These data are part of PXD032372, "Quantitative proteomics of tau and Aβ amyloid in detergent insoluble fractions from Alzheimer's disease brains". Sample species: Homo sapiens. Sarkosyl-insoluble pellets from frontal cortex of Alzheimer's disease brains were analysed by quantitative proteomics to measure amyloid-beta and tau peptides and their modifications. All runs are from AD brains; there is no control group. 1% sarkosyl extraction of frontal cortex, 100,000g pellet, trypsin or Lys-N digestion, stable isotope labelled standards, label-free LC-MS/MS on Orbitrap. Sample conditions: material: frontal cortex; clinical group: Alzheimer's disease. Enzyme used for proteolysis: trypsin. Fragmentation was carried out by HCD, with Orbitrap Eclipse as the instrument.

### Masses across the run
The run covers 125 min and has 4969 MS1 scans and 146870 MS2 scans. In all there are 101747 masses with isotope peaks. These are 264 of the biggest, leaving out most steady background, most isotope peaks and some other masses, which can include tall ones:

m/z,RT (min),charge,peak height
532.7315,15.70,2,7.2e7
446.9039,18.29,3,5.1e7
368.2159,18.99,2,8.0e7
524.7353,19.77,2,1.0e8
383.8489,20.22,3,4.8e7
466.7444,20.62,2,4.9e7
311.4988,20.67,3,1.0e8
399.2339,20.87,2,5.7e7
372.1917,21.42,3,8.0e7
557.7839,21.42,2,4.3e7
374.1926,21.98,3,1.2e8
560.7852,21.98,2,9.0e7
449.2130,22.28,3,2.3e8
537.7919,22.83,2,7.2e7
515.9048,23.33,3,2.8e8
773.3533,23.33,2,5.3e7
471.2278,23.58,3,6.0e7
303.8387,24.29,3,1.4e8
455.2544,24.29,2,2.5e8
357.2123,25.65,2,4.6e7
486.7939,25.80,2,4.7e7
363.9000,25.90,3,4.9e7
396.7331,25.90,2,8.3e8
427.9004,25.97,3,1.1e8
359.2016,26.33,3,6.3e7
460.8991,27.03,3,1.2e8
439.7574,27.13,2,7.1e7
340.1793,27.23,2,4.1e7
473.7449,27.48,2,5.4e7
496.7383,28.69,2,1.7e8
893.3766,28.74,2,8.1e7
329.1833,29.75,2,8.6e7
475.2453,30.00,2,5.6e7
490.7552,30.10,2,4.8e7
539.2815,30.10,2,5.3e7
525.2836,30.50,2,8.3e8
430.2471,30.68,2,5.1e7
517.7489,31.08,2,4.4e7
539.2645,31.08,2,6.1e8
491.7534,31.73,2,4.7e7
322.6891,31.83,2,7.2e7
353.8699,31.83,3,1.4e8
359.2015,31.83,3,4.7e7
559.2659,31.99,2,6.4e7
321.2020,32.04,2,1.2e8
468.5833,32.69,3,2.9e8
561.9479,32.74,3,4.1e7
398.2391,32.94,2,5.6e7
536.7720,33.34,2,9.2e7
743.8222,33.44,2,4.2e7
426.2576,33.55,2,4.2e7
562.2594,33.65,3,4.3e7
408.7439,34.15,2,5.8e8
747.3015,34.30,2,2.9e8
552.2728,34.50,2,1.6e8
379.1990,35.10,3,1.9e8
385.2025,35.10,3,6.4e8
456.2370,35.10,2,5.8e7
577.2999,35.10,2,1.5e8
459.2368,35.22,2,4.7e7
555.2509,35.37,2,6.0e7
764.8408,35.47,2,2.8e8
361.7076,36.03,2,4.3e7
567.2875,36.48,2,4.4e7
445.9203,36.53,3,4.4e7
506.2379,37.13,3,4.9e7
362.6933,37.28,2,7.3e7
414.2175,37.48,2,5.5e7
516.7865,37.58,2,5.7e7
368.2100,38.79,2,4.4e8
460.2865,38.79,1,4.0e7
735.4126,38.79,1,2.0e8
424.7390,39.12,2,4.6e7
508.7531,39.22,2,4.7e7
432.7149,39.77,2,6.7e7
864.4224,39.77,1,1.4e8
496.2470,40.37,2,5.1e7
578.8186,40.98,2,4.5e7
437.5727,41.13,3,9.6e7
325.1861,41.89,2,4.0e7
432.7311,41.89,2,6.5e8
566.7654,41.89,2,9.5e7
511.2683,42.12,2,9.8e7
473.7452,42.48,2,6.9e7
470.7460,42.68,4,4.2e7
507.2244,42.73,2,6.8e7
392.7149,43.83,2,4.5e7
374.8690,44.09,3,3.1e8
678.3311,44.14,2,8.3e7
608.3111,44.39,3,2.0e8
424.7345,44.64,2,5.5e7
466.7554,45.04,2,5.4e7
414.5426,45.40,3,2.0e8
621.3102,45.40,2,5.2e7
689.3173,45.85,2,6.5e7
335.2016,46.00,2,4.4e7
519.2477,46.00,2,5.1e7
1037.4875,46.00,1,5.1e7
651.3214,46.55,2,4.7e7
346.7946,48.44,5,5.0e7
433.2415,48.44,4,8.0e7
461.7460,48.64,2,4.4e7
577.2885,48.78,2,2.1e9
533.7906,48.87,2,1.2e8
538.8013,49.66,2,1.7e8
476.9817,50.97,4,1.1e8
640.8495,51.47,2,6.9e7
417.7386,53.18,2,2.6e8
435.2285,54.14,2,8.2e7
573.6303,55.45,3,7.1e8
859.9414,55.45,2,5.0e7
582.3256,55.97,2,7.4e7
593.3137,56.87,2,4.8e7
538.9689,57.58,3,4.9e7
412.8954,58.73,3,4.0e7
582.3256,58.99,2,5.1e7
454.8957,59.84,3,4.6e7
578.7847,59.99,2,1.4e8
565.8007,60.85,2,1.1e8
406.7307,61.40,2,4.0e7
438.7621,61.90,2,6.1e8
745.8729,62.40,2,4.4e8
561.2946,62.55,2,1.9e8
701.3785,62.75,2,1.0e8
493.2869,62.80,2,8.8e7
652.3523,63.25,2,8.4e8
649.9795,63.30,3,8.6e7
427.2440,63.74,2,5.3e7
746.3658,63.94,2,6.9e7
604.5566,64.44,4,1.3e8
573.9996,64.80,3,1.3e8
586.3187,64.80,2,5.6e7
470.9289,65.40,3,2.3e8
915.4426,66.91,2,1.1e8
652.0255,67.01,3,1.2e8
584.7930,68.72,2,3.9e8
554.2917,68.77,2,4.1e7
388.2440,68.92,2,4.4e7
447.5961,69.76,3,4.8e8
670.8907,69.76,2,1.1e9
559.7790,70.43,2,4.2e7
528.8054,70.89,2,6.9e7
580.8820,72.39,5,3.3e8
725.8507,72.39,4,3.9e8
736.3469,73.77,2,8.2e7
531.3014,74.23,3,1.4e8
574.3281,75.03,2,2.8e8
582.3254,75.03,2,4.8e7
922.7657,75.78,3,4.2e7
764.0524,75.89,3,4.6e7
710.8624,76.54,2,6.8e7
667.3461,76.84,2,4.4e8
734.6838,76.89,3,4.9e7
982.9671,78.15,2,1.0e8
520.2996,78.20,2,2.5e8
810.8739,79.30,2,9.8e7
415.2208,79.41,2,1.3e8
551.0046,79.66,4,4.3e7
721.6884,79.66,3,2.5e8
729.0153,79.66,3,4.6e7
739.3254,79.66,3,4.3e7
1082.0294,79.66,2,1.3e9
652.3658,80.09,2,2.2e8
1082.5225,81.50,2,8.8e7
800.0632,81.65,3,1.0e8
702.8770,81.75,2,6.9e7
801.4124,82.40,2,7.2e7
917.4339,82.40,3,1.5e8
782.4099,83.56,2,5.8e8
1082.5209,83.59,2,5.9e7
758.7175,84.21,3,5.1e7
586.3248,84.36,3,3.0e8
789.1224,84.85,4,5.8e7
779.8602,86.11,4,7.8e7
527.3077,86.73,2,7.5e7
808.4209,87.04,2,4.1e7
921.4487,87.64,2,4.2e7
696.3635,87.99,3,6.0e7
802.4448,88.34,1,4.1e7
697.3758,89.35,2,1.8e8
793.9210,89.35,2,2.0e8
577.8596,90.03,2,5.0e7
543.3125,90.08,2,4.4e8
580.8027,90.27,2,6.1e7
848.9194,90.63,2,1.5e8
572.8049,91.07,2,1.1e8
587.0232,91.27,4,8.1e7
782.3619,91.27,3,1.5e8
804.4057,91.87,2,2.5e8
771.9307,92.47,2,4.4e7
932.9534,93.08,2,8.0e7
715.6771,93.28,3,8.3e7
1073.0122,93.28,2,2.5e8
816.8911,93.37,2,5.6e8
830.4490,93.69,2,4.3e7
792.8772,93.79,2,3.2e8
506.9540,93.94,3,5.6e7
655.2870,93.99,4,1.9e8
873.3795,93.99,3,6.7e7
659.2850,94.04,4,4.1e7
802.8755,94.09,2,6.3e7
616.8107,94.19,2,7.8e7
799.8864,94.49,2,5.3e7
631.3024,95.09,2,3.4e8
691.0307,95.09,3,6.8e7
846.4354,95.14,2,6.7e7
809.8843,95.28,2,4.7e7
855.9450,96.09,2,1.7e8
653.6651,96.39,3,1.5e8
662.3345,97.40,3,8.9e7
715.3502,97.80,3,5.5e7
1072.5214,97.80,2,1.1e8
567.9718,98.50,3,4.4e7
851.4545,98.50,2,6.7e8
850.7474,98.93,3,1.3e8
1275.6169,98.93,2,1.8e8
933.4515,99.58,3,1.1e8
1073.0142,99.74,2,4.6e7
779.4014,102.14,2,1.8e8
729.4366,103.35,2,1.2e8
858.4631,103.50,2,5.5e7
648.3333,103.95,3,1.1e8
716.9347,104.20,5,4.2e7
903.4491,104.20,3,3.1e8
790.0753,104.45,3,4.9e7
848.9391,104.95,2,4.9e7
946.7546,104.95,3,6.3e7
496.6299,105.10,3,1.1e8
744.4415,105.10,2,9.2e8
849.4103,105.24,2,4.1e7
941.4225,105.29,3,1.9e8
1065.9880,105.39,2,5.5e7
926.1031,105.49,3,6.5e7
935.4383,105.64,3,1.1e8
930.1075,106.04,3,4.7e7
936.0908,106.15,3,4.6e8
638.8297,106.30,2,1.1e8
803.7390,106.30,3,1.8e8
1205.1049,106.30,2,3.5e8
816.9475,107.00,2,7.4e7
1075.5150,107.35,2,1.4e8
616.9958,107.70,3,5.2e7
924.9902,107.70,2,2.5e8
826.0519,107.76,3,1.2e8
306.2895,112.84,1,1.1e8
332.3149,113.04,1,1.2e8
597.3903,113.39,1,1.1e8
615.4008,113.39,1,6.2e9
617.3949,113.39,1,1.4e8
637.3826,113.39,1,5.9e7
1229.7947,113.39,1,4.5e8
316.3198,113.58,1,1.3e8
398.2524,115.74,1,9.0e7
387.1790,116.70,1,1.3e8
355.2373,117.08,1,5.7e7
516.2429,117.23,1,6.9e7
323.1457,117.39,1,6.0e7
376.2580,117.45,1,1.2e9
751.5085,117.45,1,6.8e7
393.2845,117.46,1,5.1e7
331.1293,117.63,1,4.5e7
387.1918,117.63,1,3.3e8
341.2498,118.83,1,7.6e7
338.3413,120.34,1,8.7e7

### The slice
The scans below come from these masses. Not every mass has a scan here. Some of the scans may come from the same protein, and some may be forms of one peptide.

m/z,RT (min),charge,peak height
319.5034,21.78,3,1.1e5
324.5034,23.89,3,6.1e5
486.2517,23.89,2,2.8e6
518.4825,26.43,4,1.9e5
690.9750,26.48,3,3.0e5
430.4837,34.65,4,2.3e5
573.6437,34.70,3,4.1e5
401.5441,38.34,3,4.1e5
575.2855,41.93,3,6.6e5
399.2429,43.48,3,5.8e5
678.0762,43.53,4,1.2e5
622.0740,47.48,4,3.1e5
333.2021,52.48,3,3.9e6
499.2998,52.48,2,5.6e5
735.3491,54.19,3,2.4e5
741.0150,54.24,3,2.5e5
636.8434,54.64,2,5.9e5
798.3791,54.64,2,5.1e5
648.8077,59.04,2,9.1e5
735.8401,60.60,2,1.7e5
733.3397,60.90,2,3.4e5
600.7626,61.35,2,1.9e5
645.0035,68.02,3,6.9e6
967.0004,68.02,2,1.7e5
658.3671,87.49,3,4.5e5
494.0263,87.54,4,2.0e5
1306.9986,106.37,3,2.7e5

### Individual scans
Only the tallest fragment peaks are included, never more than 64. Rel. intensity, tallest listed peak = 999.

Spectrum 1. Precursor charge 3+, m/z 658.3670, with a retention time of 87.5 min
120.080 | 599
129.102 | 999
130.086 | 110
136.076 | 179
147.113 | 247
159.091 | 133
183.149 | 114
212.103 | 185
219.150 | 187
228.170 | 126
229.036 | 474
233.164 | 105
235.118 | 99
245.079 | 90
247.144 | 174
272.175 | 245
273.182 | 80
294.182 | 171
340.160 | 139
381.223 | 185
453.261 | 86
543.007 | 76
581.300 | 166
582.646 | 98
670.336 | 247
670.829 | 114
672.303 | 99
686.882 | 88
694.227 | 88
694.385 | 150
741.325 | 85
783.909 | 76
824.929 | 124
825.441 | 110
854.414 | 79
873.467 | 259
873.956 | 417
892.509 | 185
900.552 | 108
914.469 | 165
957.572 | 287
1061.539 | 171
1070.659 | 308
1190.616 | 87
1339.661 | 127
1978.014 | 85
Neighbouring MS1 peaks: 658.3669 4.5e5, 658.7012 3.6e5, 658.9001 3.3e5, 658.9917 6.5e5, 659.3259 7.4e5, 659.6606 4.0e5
Matched peaks: 147.113 (y1 +K) | 294.182 (y2 +F) | 892.509 (y8) | 824.929 (y14++) | 873.467 (y15++ +P) | 582.646 (y15+++) | 228.170 (b2 +KV) | 783.909 (b14++) | 129.102 (y1-H2O) | 130.086 (y1-NH3) | 914.469 (y16-NH3++) | 340.160 (int PNQ) | 741.325 (int PNQYTH) | 120.080 (imm F) | 136.076 (imm Y)
Best match: KVPNQYTHLSGLLDIFK - 0.90
Protein: Rab3 GTPase-activating protein catalytic subunit (RAB3GAP1, Q15042)
Another precursor seems to contribute: WIQDEIEFGYIEAPHK, 3+, precursor 658.99. Ions: 381.223 (y3) | 581.300 (y5) | 694.385 (y6) | 1061.539 (y9)

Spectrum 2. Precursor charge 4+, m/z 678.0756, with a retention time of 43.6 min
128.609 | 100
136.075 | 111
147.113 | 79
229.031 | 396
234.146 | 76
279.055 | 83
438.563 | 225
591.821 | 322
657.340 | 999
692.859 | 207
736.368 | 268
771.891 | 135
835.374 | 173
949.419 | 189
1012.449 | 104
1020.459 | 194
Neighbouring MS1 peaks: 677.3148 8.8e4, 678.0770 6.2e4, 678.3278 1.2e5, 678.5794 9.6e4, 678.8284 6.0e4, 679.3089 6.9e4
Matched peaks: 147.113 (y1 +K) | 234.146 (y2 +S) | 657.340 (y13++) | 438.563 (y13+++) | 692.859 (y14++ +A) | 736.368 (y15++ +S) | 771.891 (y16++ +A) | 835.374 (b7-H2O) | 949.419 (b9-H2O) | 1020.459 (b10-H2O)
Best match: EPENHFVGGAEASAPGEAGRPLNSTSK - 0.60
Protein: SH3 and multiple ankyrin repeat domains protein 2 (SHANK2, Q9UPX8), if the peptide is right

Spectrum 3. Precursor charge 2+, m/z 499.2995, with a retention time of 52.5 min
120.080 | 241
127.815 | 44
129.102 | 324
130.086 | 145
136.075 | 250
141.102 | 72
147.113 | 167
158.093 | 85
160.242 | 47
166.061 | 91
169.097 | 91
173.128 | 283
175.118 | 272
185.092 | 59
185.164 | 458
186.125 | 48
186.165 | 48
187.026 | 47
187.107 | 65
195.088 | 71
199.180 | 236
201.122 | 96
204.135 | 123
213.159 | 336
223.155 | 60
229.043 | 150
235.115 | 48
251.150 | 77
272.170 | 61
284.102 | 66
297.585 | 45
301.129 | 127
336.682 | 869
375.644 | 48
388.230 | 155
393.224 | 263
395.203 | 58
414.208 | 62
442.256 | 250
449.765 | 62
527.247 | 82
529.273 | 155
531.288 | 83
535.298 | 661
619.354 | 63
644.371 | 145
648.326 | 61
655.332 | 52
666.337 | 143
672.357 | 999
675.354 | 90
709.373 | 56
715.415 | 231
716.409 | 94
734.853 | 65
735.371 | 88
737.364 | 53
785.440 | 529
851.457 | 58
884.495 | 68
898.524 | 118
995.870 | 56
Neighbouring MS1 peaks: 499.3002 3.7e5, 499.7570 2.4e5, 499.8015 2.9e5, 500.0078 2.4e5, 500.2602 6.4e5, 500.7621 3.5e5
Matched peaks: 175.118 (y1 +R) | 388.230 (y3 +NV) | 535.298 (y4 +F) | 672.357 (y5 +H) | 336.682 (y5++) | 785.440 (y6 +I) | 393.224 (y6++) | 898.524 (y7 +L) | 449.765 (y7++) | 213.159 (b2 +VL) | 158.093 (y1-NH3) | 655.332 (y5-NH3) | 185.164 (a2) | 223.155 (int IH-CO) | 251.150 (int IH) | 120.080 (imm F)
Best match: VLIHFNVR - 0.99
Protein: Pleckstrin homology domain-containing family B member 1 (PLEKHB1, Q9UF11)

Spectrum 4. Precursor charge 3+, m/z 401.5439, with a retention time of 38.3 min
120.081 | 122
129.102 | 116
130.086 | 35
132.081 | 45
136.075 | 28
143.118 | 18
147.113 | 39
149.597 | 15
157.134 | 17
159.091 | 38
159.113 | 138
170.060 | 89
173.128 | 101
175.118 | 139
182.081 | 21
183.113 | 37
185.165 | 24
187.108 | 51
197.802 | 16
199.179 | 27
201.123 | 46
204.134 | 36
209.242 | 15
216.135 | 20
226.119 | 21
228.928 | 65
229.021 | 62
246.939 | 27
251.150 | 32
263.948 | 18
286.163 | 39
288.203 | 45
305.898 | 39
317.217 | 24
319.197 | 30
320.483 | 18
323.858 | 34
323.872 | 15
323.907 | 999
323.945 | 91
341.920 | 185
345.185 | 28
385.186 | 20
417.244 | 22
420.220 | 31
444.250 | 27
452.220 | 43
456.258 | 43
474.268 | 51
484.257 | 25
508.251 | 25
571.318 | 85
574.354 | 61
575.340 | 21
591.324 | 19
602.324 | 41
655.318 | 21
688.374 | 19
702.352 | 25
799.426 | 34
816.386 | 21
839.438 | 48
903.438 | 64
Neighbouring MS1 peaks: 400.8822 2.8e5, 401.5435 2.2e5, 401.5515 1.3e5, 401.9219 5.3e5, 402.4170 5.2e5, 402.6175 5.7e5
Matched peaks: 147.113 (y1 +K) | 319.197 (y3 +TA) | 456.258 (y4 +H) | 702.352 (y6 +M[+15.9949]V) | 903.438 (y8 +SN) | 452.220 (y8++) | 201.123 (b2 +LS) | 129.102 (y1-H2O) | 130.086 (y1-NH3) | 839.438 (y8-CH4SO) | 420.220 (y8-CH4SO++) | 183.113 (b2-H2O) | 173.128 (a2)
Best match: LSVSNM[+15.9949]VHTAK - 0.90
Protein: Rab3 GTPase-activating protein catalytic subunit (RAB3GAP1, Q15042)

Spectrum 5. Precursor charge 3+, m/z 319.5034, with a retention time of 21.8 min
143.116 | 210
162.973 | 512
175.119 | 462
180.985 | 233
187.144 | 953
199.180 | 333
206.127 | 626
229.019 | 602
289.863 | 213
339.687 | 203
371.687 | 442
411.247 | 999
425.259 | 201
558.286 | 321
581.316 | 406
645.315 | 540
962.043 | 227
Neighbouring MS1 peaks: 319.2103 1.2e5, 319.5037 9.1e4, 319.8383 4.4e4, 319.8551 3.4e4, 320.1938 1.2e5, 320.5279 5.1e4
Matched peaks: 175.119 (y1 +R) | 411.247 (y3 +VH) | 206.127 (y3++) | 558.286 (y4 +M[+15.9949]) | 371.687 (y6++ +PS) | 581.316 (y5-CH4SO) | 339.687 (y6-CH4SO++) | 187.144 (a2)
Best match: TLPSM[+15.9949]VHR - 0.99
Protein: ADP-ribosylation factor GTPase-activating protein 1 (ARFGAP1, Q8N6T3)

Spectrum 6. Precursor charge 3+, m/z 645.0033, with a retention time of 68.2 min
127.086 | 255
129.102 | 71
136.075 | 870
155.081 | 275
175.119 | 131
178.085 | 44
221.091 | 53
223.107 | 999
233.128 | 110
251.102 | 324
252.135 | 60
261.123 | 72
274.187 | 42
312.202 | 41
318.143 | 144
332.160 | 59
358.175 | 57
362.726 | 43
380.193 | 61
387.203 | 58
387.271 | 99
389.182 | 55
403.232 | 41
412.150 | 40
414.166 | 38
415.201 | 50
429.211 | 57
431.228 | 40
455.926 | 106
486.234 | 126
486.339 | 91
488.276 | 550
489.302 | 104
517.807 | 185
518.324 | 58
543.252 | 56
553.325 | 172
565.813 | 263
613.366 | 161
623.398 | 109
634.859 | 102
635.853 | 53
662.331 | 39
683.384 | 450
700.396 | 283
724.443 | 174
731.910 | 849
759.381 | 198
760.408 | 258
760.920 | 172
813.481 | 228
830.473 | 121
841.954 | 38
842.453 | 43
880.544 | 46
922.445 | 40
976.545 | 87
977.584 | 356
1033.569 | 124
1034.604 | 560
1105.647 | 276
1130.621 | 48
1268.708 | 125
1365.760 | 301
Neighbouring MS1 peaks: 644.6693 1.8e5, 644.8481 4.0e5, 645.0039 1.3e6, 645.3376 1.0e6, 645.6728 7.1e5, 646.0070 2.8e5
Matched peaks: 175.119 (y1 +R) | 274.187 (y2 +V) | 387.271 (y3 +I) | 486.339 (y4 +V) | 623.398 (y5 +H) | 312.202 (y5++) | 724.443 (y6 +T) | 362.726 (y6++) | 977.584 (y9 +PGV) | 489.302 (y9++) | 1034.604 (y10 +G) | 517.807 (y10++) | 1105.647 (y11 +A) | 553.325 (y11++) | 1268.708 (y12 +Y) | 634.859 (y12++) | 1365.760 (y13 +P) | 683.384 (y13++) | 731.910 (y14++ +P) | 841.954 (y16++ +YG) | 251.102 (b2 +SY) | 414.166 (b3 +Y) | 223.107 (a2) | 127.086 (int GP-CO) | 155.081 (int GP) | 221.091 (int YG) | 233.128 (int PY-CO) | 252.135 (int GPP) | 261.123 (int PY) | 318.143 (int YGP) | 332.160 (int PYA) | 358.175 (int PPY) | 389.182 (int PYAG) | 429.211 (int PPYA) | 486.234 (int PPYAG) | 543.252 (int PYAGPG) | 136.075 (imm Y) | 842.453 (y16++ 13C)
Best match: SYYGPPYAGPGVTHVIVR - 0.99
Protein: Pleckstrin homology domain-containing family B member 1 (PLEKHB1, Q9UF11)

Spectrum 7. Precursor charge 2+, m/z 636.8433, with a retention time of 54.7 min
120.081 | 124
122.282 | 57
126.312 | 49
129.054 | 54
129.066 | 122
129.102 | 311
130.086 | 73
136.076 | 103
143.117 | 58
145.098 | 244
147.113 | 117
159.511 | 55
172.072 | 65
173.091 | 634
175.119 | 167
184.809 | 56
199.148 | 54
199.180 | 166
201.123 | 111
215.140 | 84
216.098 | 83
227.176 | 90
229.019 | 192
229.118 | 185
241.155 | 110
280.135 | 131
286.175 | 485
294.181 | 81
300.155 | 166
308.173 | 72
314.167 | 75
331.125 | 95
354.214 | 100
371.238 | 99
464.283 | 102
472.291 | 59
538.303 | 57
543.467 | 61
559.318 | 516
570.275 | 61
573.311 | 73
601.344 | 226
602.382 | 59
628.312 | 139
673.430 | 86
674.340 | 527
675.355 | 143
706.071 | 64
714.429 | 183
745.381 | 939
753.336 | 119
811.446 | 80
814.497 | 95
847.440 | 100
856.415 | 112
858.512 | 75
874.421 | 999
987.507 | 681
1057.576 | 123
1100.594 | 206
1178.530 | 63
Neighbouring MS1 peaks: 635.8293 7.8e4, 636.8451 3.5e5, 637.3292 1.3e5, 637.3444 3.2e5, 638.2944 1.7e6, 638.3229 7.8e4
Matched peaks: 175.119 (y1 +R) | 371.238 (y3 +PV) | 472.291 (y4 +T) | 559.318 (y5 +S) | 674.340 (y6 +N[+0.9840]) | 745.381 (y7 +A) | 874.421 (y8 +E) | 987.507 (y9 +L) | 1100.594 (y10 +L) | 173.091 (b2 +TA) | 286.175 (b3 +L) | 354.214 (y3-NH3) | 856.415 (y8-H2O) | 145.098 (a2) | 199.180 (int LL-CO) | 227.176 (int LL)
Best match: TALLEAN[+0.9840]STPVR - 0.99
Protein: a variant or close relative of Pleckstrin homology domain-containing family B member 1 (PLEKHB1, Q9UF11)

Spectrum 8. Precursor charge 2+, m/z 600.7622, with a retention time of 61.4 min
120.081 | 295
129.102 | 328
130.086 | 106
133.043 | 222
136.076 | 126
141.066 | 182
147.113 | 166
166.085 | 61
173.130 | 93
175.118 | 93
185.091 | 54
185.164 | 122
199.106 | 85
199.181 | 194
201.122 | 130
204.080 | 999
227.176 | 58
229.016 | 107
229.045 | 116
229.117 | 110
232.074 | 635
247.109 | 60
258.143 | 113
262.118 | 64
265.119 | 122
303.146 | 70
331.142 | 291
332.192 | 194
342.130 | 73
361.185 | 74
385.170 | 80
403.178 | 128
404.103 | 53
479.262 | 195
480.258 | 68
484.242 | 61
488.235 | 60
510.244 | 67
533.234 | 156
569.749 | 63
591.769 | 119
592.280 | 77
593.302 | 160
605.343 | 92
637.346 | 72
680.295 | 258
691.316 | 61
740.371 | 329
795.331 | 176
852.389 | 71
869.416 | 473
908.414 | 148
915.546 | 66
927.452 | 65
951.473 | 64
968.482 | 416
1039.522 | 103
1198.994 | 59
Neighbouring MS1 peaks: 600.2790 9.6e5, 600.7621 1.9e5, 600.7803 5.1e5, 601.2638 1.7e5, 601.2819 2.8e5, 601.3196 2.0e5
Matched peaks: 175.118 (y1 +R) | 361.185 (y3 +GE) | 533.234 (y5 +GD) | 680.295 (y6 +F) | 795.331 (y7 +D) | 908.414 (y8 +L) | 265.119 (a2) | 120.081 (imm F) | 136.076 (imm Y)
Best match: EYLDFGDGER - 0.99
Protein: Sine oculis-binding protein homolog (SOBP, A7XYQ1)

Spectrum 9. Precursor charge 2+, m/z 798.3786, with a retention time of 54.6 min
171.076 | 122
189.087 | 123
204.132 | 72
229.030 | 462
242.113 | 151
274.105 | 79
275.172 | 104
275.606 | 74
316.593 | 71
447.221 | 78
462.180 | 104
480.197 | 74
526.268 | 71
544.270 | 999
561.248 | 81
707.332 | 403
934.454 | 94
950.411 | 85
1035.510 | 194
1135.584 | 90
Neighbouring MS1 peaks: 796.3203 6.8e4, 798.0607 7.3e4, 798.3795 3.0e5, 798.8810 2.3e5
Matched peaks: 204.132 (y2 +GK) | 275.172 (y3 +A) | 447.221 (y5 +GD) | 544.270 (y6 +P) | 707.332 (y7 +Y) | 934.454 (y9 +NI) | 1035.510 (y10 +T) | 189.087 (b2 +TS) | 462.180 (b5 +ASD) | 561.248 (b6 +V) | 526.268 (y6-H2O) | 171.076 (b2-H2O) | 242.113 (b3-H2O)
Best match: TSASDVTNIYPGDAGK - 0.99
Protein: Rab3 GTPase-activating protein catalytic subunit (RAB3GAP1, Q15042)

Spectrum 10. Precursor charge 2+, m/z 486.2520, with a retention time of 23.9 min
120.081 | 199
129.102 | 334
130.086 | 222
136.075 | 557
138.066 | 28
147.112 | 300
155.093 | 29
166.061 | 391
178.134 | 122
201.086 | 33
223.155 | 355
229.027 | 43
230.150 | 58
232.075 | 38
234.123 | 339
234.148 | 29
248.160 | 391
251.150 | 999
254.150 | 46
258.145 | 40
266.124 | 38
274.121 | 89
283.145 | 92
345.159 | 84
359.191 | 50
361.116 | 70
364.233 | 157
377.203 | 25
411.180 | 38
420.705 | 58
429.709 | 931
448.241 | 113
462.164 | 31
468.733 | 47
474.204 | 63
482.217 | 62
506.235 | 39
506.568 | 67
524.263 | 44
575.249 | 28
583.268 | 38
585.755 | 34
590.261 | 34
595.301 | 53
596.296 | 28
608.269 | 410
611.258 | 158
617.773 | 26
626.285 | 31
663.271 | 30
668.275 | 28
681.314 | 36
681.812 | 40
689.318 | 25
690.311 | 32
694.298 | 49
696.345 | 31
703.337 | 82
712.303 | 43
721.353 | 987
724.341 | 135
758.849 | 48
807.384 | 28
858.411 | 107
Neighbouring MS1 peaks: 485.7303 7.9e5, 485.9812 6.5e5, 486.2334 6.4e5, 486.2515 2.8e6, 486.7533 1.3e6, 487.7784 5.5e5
Matched peaks: 147.112 (y1 +K) | 248.160 (y2 +T) | 377.203 (y3 +E) | 448.241 (y4 +A) | 608.269 (y5 +C[+57.0215]) | 721.353 (y6 +L) | 858.411 (y7 +H) | 429.709 (y7++) | 251.150 (b2 +LH) | 364.233 (b3 +L) | 524.263 (b4 +C[+57.0215]) | 595.301 (b5 +A) | 724.341 (b6 +E) | 129.102 (y1-H2O) | 130.086 (y1-NH3) | 230.150 (y2-H2O) | 359.191 (y3-H2O) | 590.261 (y5-H2O) | 703.337 (y6-H2O) | 420.705 (y7-H2O++) | 807.384 (b7-H2O) | 223.155 (a2) | 696.345 (a6) | 201.086 (int AE) | 232.075 (int C[+57.0215]A) | 274.121 (int LC[+57.0215]) | 345.159 (int LC[+57.0215]A) | 361.116 (int C[+57.0215]AE) | 411.180 (int HLC[+57.0215]) | 462.164 (int C[+57.0215]AET) | 474.204 (int LC[+57.0215]AE) | 482.217 (int HLC[+57.0215]A)
Best match: LHLC[+57.0215]AETK - 0.99
Protein: Pleckstrin homology domain-containing family B member 1 (PLEKHB1, Q9UF11)

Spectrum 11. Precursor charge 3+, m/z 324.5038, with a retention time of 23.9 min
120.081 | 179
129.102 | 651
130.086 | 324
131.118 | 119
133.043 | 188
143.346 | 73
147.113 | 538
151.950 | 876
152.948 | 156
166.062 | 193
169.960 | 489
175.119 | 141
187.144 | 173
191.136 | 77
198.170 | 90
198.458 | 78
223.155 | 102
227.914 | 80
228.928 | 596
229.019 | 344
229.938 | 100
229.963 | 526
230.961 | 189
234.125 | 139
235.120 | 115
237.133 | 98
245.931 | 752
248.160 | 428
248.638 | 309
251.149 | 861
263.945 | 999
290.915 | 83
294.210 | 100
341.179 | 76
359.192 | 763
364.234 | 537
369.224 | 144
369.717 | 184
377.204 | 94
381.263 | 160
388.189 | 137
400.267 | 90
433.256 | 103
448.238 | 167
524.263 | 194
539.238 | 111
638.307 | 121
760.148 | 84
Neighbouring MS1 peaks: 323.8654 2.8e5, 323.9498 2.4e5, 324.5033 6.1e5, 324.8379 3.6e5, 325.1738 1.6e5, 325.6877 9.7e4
The same neutral mass as scan 10, in a different charge state and at about the same time. The peaks in common include scan 10's b2, b3, b4, y1, y2, y3 and y4.
Matched peaks: 147.113 (y1 +K) | 248.160 (y2 +T) | 377.204 (y3 +E) | 448.238 (y4 +A) | 251.149 (b2 +LH) | 364.234 (b3 +L) | 524.263 (b4 +C[+57.0215]) | 129.102 (y1-H2O) | 130.086 (y1-NH3) | 359.192 (y3-H2O) | 223.155 (a2) | 133.043 (imm C(cam))
Best match: LHLC[+57.0215]AETK - 0.99
Protein: Pleckstrin homology domain-containing family B member 1 (PLEKHB1, Q9UF11)

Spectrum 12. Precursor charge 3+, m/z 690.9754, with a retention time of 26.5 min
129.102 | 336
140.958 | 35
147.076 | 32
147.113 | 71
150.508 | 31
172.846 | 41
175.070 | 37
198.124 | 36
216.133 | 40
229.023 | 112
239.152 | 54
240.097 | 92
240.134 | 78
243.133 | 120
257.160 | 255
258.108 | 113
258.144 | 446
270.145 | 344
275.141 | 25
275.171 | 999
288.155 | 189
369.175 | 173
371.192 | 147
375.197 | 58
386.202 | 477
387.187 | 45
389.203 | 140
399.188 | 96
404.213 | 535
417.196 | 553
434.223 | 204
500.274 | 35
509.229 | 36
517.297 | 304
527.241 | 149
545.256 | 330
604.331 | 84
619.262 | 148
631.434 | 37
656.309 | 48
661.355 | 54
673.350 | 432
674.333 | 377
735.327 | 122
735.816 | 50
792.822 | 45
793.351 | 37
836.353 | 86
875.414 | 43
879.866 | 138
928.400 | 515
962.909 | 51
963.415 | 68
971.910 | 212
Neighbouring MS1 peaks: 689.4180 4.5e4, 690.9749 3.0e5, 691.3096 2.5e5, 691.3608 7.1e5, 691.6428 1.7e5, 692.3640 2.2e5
Matched peaks: 375.197 (y6++) | 735.327 (y12++) | 836.353 (y14++ +SD) | 879.866 (y15++ +S) | 928.400 (y16++ +P) | 619.262 (y16+++) | 971.910 (y17++ +S) | 216.133 (b2 +KS) | 962.909 (y17-H2O++) | 198.124 (b2-H2O) | 963.415 (y17-H2O++ 13C)
Best match: KSPSSDSWTC[+57.0215]ADTSTERR - 0.90
Protein: ADP-ribosylation factor GTPase-activating protein 1 (ARFGAP1, Q8N6T3)

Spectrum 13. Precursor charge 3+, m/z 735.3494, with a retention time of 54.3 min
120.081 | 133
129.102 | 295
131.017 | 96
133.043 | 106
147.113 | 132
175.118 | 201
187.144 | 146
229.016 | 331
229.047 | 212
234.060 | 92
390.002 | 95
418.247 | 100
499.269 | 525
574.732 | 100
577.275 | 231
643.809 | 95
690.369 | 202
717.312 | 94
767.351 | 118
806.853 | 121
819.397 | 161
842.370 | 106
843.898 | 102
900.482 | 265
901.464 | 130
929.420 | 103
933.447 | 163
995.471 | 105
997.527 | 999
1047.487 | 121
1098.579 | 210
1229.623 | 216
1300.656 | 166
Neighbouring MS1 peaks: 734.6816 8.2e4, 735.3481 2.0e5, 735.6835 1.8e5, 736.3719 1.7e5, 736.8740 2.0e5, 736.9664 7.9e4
Matched peaks: 175.118 (y1 +R) | 900.482 (y7) | 997.527 (y8 +P) | 499.269 (y8++) | 1098.579 (y9 +T) | 1229.623 (y10 +M) | 1300.656 (y11 +A) | 843.898 (y15++) | 995.471 (y18++ +ESS) | 187.144 (a2)
Best match: LTESSDEAAAMTPPEEELKR - 0.90
Protein: a variant or close relative of Rab3 GTPase-activating protein catalytic subunit (RAB3GAP1, Q15042)

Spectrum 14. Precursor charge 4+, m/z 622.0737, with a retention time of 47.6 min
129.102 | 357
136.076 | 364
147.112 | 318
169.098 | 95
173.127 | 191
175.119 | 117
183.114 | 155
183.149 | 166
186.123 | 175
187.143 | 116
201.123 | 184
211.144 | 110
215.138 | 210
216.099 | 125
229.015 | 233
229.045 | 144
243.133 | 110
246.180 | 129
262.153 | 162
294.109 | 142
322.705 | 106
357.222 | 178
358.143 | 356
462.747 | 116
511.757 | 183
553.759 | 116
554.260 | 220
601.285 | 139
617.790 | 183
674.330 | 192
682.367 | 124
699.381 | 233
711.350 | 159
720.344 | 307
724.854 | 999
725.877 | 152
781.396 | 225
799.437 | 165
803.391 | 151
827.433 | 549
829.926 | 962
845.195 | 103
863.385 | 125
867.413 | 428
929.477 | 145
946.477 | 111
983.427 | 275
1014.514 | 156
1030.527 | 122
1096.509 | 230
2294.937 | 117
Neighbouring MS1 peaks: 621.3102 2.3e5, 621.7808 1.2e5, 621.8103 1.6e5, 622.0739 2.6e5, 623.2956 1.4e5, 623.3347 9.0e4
Matched peaks: 175.119 (y1 +R) | 262.153 (y2 +S) | 554.260 (y4 +YE) | 863.385 (y7 +PPD) | 553.759 (y9++ +SR) | 617.790 (y10++ +Q) | 674.330 (y11++ +L) | 724.854 (y12++ +T) | 781.396 (y13++ +I) | 829.926 (y14++ +P) | 201.123 (b2 +TV) | 357.222 (b3 +R) | 699.381 (b7) | 827.433 (b8 +Q) | 462.747 (b9++ +P) | 183.114 (b2-H2O) | 173.127 (a2) | 799.437 (a8) | 183.149 (int PI-CO) | 187.143 (int IT-CO) | 211.144 (int PI) | 215.138 (int IT) | 216.099 (int SQ) | 136.076 (imm Y)
Best match: TVRPGTSQPITLQSRPPDYESR - 0.99
Protein: SH3 and multiple ankyrin repeat domains protein 2 (SHANK2, Q9UPX8)

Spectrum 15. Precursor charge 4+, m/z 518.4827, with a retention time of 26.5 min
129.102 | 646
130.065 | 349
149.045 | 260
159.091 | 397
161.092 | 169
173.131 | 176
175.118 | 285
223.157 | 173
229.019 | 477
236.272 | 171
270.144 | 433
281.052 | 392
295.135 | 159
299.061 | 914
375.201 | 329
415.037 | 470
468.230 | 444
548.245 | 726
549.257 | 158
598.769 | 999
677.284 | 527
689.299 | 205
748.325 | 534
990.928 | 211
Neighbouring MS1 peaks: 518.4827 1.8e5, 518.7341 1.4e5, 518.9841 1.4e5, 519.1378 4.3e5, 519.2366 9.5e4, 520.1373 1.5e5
Matched peaks: 175.118 (y1 +R) | 375.201 (y6++) | 468.230 (y8++ +AD) | 548.245 (y9++ +C[+57.0215]) | 598.769 (y10++ +T) | 159.091 (imm W)
Best match: KSPSSDSWTC[+57.0215]ADTSTERR - 0.90
Protein: ADP-ribosylation factor GTPase-activating protein 1 (ARFGAP1, Q8N6T3)

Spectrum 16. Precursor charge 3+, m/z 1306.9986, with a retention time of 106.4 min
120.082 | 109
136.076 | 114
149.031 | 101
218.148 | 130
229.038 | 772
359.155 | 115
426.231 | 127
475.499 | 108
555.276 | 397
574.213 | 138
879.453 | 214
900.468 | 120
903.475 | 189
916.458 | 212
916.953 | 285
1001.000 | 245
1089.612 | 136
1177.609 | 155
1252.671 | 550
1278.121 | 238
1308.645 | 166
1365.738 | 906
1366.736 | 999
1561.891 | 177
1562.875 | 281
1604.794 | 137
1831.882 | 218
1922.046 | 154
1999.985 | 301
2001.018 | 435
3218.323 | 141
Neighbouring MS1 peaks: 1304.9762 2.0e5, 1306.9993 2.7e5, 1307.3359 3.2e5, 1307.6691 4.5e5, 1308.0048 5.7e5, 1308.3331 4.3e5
Matched peaks: 218.148 (y2 +AK) | 903.475 (y8) | 1831.882 (y16) | 916.458 (y16++) | 1999.985 (y18 +PA) | 879.453 (b8) | 1089.612 (b10 +PL) | 1252.671 (b11 +Y) | 1365.738 (b12 +I) | 1561.891 (b14 +PV) | 1604.794 (y29-H2O++) | 359.155 (int TQE) | 426.231 (int PVTQ) | 555.276 (int PVTQE) | 574.213 (int PMTED) | 136.076 (imm Y) | 916.953 (y16++ 13C) | 1366.736 (b12 13C)
Best match: LTLLHN[+0.9840]GEPLYIPVTQEPAPMTEDLLEEQSEVLAK - 0.80
Protein: Rab3 GTPase-activating protein catalytic subunit (RAB3GAP1, Q15042), if the peptide is right

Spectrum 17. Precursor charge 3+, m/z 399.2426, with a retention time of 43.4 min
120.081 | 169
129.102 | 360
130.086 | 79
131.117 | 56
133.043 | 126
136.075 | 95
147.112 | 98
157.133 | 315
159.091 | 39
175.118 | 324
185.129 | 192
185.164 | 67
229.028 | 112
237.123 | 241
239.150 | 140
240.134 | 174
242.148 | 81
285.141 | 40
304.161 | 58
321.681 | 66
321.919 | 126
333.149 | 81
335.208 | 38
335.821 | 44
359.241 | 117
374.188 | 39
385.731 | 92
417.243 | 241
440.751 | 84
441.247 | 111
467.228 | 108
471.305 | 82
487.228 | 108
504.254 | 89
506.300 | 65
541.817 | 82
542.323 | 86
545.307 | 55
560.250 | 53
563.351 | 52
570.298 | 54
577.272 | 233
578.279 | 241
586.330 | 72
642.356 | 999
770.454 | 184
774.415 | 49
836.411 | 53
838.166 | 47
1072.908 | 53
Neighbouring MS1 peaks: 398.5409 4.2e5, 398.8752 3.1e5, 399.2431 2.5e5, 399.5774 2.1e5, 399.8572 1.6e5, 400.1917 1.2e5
Matched peaks: 175.118 (y1 +R) | 359.241 (y3 +LA) | 545.307 (y5 +AD) | 642.356 (y6 +P) | 321.681 (y6++) | 770.454 (y7 +K) | 385.731 (y7++) | 506.300 (y9++ +IQ) | 541.817 (y10++ +A) | 185.129 (b2 +LA) | 440.751 (y8-H2O++) | 441.247 (y8-NH3++) | 157.133 (a2) | 242.148 (int IQ) | 542.323 (y10++ 13C)
Best match: LAIQKPADLAR - 0.99
Protein: Rab3 GTPase-activating protein catalytic subunit (RAB3GAP1, Q15042)

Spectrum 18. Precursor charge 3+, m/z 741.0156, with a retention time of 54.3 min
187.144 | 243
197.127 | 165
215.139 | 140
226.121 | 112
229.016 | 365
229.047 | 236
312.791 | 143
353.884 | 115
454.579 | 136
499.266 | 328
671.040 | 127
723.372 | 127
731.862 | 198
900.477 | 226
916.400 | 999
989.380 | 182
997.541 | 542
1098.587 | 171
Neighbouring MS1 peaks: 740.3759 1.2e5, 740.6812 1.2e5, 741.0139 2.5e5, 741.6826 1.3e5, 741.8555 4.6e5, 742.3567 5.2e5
Matched peaks: 900.477 (y7) | 997.541 (y8 +P) | 499.266 (y8++) | 1098.587 (y9 +T) | 215.139 (b2 +LT) | 197.127 (b2-H2O) | 187.144 (a2)
Best match: LTESSDEAAAM[+15.9949]TPPEEELKR as its M+1 isotope - 0.60
Protein: a variant or close relative of Rab3 GTPase-activating protein catalytic subunit (RAB3GAP1, Q15042), if the peptide is right

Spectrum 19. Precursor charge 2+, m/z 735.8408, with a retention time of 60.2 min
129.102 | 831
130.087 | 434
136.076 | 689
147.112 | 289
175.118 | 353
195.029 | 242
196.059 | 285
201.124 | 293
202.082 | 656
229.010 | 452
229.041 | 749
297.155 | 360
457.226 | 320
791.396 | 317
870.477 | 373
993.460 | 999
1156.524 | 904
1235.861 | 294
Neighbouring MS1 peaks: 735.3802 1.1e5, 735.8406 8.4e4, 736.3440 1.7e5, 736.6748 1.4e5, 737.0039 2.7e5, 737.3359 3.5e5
Matched peaks: 147.112 (y1 +K) | 791.396 (y6) | 993.460 (y8 +SD) | 1156.524 (y9 +Y) | 202.082 (b2 +NS) | 129.102 (y1-H2O) | 130.087 (y1-NH3) | 297.155 (b3-H2O) | 201.124 (int SL) | 136.076 (imm Y)
Best match: NSLYSDC[+57.0215]IIEEK - 0.90
Protein: a variant or close relative of SH3 and multiple ankyrin repeat domains protein 2 (SHANK2, Q9UPX8)

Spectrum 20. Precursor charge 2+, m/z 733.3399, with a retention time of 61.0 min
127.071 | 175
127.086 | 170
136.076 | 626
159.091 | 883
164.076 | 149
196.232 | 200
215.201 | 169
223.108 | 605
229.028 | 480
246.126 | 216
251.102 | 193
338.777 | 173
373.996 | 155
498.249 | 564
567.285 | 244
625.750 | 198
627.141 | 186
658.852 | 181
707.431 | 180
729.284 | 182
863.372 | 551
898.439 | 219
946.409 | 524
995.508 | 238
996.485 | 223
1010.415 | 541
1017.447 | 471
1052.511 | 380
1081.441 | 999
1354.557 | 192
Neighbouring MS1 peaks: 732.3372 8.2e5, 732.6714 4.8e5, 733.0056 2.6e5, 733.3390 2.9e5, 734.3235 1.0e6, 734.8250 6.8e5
Against scan 6, this peptide measures about 467.32 Da lighter. Shared peaks include scan 6's b2. Shifted by that mass, divided by the ion's charge: scan 6's y10 to 567.285 (y6 here), y13 to 898.439 (y9 here), y14++ to 498.249 (y10++ here).
Matched peaks: 567.285 (y6) | 898.439 (y9 +PYA) | 498.249 (y10++ +P) | 1052.511 (y11 +G) | 251.102 (b2 +SY) | 223.108 (a2) | 136.076 (imm Y)
Best match: SYYGPPYAGPGVTH - 0.90
Protein: Pleckstrin homology domain-containing family B member 1 (PLEKHB1, Q9UF11)

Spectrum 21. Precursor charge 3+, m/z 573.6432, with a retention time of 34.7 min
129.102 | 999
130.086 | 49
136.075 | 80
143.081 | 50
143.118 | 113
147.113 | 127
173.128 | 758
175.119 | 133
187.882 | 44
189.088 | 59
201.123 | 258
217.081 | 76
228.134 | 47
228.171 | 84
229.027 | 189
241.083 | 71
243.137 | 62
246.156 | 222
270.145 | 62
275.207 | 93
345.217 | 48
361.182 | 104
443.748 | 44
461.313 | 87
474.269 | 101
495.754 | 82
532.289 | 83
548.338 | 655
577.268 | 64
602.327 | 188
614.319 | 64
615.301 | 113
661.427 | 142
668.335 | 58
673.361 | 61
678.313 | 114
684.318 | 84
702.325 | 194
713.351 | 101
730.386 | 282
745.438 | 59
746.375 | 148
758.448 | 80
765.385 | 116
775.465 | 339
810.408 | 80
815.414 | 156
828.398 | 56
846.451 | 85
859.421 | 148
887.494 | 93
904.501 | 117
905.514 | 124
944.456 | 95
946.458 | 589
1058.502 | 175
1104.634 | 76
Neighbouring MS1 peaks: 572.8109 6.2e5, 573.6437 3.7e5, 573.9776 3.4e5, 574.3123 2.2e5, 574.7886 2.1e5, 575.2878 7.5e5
Matched peaks: 147.113 (y1 +K) | 275.207 (y2 +K) | 461.313 (y4 +SV) | 548.338 (y5 +S) | 661.427 (y6 +I) | 775.465 (y7 +N) | 904.501 (y8 +E) | 1104.634 (y10 +SL) | 746.375 (y13++ +EEE) | 228.171 (b2 +VK) | 615.301 (b5 +EEE) | 702.325 (b6 +S) | 815.414 (b7 +L) | 944.456 (b8 +E) | 1058.502 (b9 +N) | 129.102 (y1-H2O) | 130.086 (y1-NH3) | 758.448 (y7-NH3) | 887.494 (y8-NH3) | 443.748 (y8-H2O++) | 684.318 (b6-H2O)
Best match: VKEEESLENISSVKK - 0.99
Protein: Rab3 GTPase-activating protein catalytic subunit (RAB3GAP1, Q15042)

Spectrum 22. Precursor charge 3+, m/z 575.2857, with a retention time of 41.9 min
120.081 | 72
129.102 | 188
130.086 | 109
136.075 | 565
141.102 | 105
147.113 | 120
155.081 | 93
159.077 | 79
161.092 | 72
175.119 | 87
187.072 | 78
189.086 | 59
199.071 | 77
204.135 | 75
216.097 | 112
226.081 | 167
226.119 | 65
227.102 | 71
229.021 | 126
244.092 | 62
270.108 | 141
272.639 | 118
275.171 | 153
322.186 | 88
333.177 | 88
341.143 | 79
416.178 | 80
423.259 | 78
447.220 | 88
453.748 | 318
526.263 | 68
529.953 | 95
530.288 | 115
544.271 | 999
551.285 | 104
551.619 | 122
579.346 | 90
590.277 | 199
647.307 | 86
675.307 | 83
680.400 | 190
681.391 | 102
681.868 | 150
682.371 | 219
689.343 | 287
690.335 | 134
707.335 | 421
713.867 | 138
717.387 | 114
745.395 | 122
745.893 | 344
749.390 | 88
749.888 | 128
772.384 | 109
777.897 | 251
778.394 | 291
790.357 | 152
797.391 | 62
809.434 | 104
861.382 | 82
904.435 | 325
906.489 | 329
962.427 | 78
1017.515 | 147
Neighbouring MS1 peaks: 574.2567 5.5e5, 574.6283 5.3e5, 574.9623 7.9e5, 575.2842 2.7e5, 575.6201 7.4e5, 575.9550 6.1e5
Relative to scan 9, this peptide measures about 128.09 Da heavier. Recurring here: that scan's y2, y3, y5, y6 and y7. Shifted by that mass: that scan's b5 to 590.277 (b6 here), b6 to 689.343 (b7 here).
Matched peaks: 147.113 (y1 +K) | 204.135 (y2 +G) | 275.171 (y3 +A) | 447.220 (y5 +GD) | 544.271 (y6 +P) | 272.639 (y6++) | 707.335 (y7 +Y) | 590.277 (b6) | 689.343 (b7 +V) | 904.435 (b9 +TN) | 1017.515 (b10 +I) | 129.102 (y1-H2O) | 130.086 (y1-NH3) | 526.263 (y6-H2O) | 772.384 (b8-H2O) | 244.092 (int GDA) | 270.108 (int PGD) | 341.143 (int PGDA) | 136.075 (imm Y)
Best match: KTSASDVTNIYPGDAGK - 0.99
Protein: Rab3 GTPase-activating protein catalytic subunit (RAB3GAP1, Q15042)

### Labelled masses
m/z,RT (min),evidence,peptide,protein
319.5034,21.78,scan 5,TLPSM[+15.9949]VHR,ARFGAP1
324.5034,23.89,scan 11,LHLC[+57.0215]AETK,PLEKHB1
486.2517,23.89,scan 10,LHLC[+57.0215]AETK,PLEKHB1
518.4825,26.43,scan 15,KSPSSDSWTC[+57.0215]ADTSTERR,ARFGAP1
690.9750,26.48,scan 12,KSPSSDSWTC[+57.0215]ADTSTERR,ARFGAP1
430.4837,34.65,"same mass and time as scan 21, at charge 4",VKEEESLENISSVKK,RAB3GAP1
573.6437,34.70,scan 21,VKEEESLENISSVKK,RAB3GAP1
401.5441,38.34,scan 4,LSVSNM[+15.9949]VHTAK,RAB3GAP1
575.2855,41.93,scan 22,KTSASDVTNIYPGDAGK,RAB3GAP1
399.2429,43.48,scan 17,LAIQKPADLAR,RAB3GAP1
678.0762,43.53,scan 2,EPENHFVGGAEASAPGEAGRPLNSTSK (uncertain),"SHANK2, if the peptide is right"
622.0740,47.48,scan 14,TVRPGTSQPITLQSRPPDYESR,SHANK2
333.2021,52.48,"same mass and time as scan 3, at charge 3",VLIHFNVR,PLEKHB1
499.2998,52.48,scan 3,VLIHFNVR,PLEKHB1
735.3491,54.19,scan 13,LTESSDEAAAMTPPEEELKR,a variant or close relative of RAB3GAP1
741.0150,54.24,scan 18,LTESSDEAAAM[+15.9949]TPPEEELKR as its M+1 isotope (uncertain),"a variant or close relative of RAB3GAP1, if the peptide is right"
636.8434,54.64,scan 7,TALLEAN[+0.9840]STPVR,a variant or close relative of PLEKHB1
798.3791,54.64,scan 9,TSASDVTNIYPGDAGK,RAB3GAP1
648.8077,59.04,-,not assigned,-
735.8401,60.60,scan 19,NSLYSDC[+57.0215]IIEEK,a variant or close relative of SHANK2
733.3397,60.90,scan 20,SYYGPPYAGPGVTH,PLEKHB1
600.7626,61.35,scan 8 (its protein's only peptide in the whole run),EYLDFGDGER,SOBP (rests on one peptide)
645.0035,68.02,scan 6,SYYGPPYAGPGVTHVIVR,PLEKHB1
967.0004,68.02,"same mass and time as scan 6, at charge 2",SYYGPPYAGPGVTHVIVR,PLEKHB1
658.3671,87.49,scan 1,KVPNQYTHLSGLLDIFK,RAB3GAP1
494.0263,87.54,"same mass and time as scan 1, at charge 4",KVPNQYTHLSGLLDIFK,RAB3GAP1
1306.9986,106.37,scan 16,LTLLHN[+0.9840]GEPLYIPVTQEPAPMTEDLLEEQSEVLAK (uncertain),"RAB3GAP1, if the peptide is right"

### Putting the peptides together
- Scans 1, 4, 9, 13, 17, 21 and 22: 7 peptides of Rab3 GTPase-activating protein catalytic subunit (RAB3GAP1, Q15042) or of its close relatives. Scans 16 and 18 may belong here too.
- Scans 3, 6, 7, 10, 11 and 20: 5 peptides of Pleckstrin homology domain-containing family B member 1 (PLEKHB1, Q9UF11) or of its close relatives.
- Scans 5, 12 and 15: 2 peptides of ADP-ribosylation factor GTPase-activating protein 1 (ARFGAP1, Q8N6T3). These scans cover residues 141-148 and 342-359 of its 406 residues.
- Scans 14 and 19: 2 peptides of SH3 and multiple ankyrin repeat domains protein 2 (SHANK2, Q9UPX8) or of its close relatives. Scan 2 may belong here too.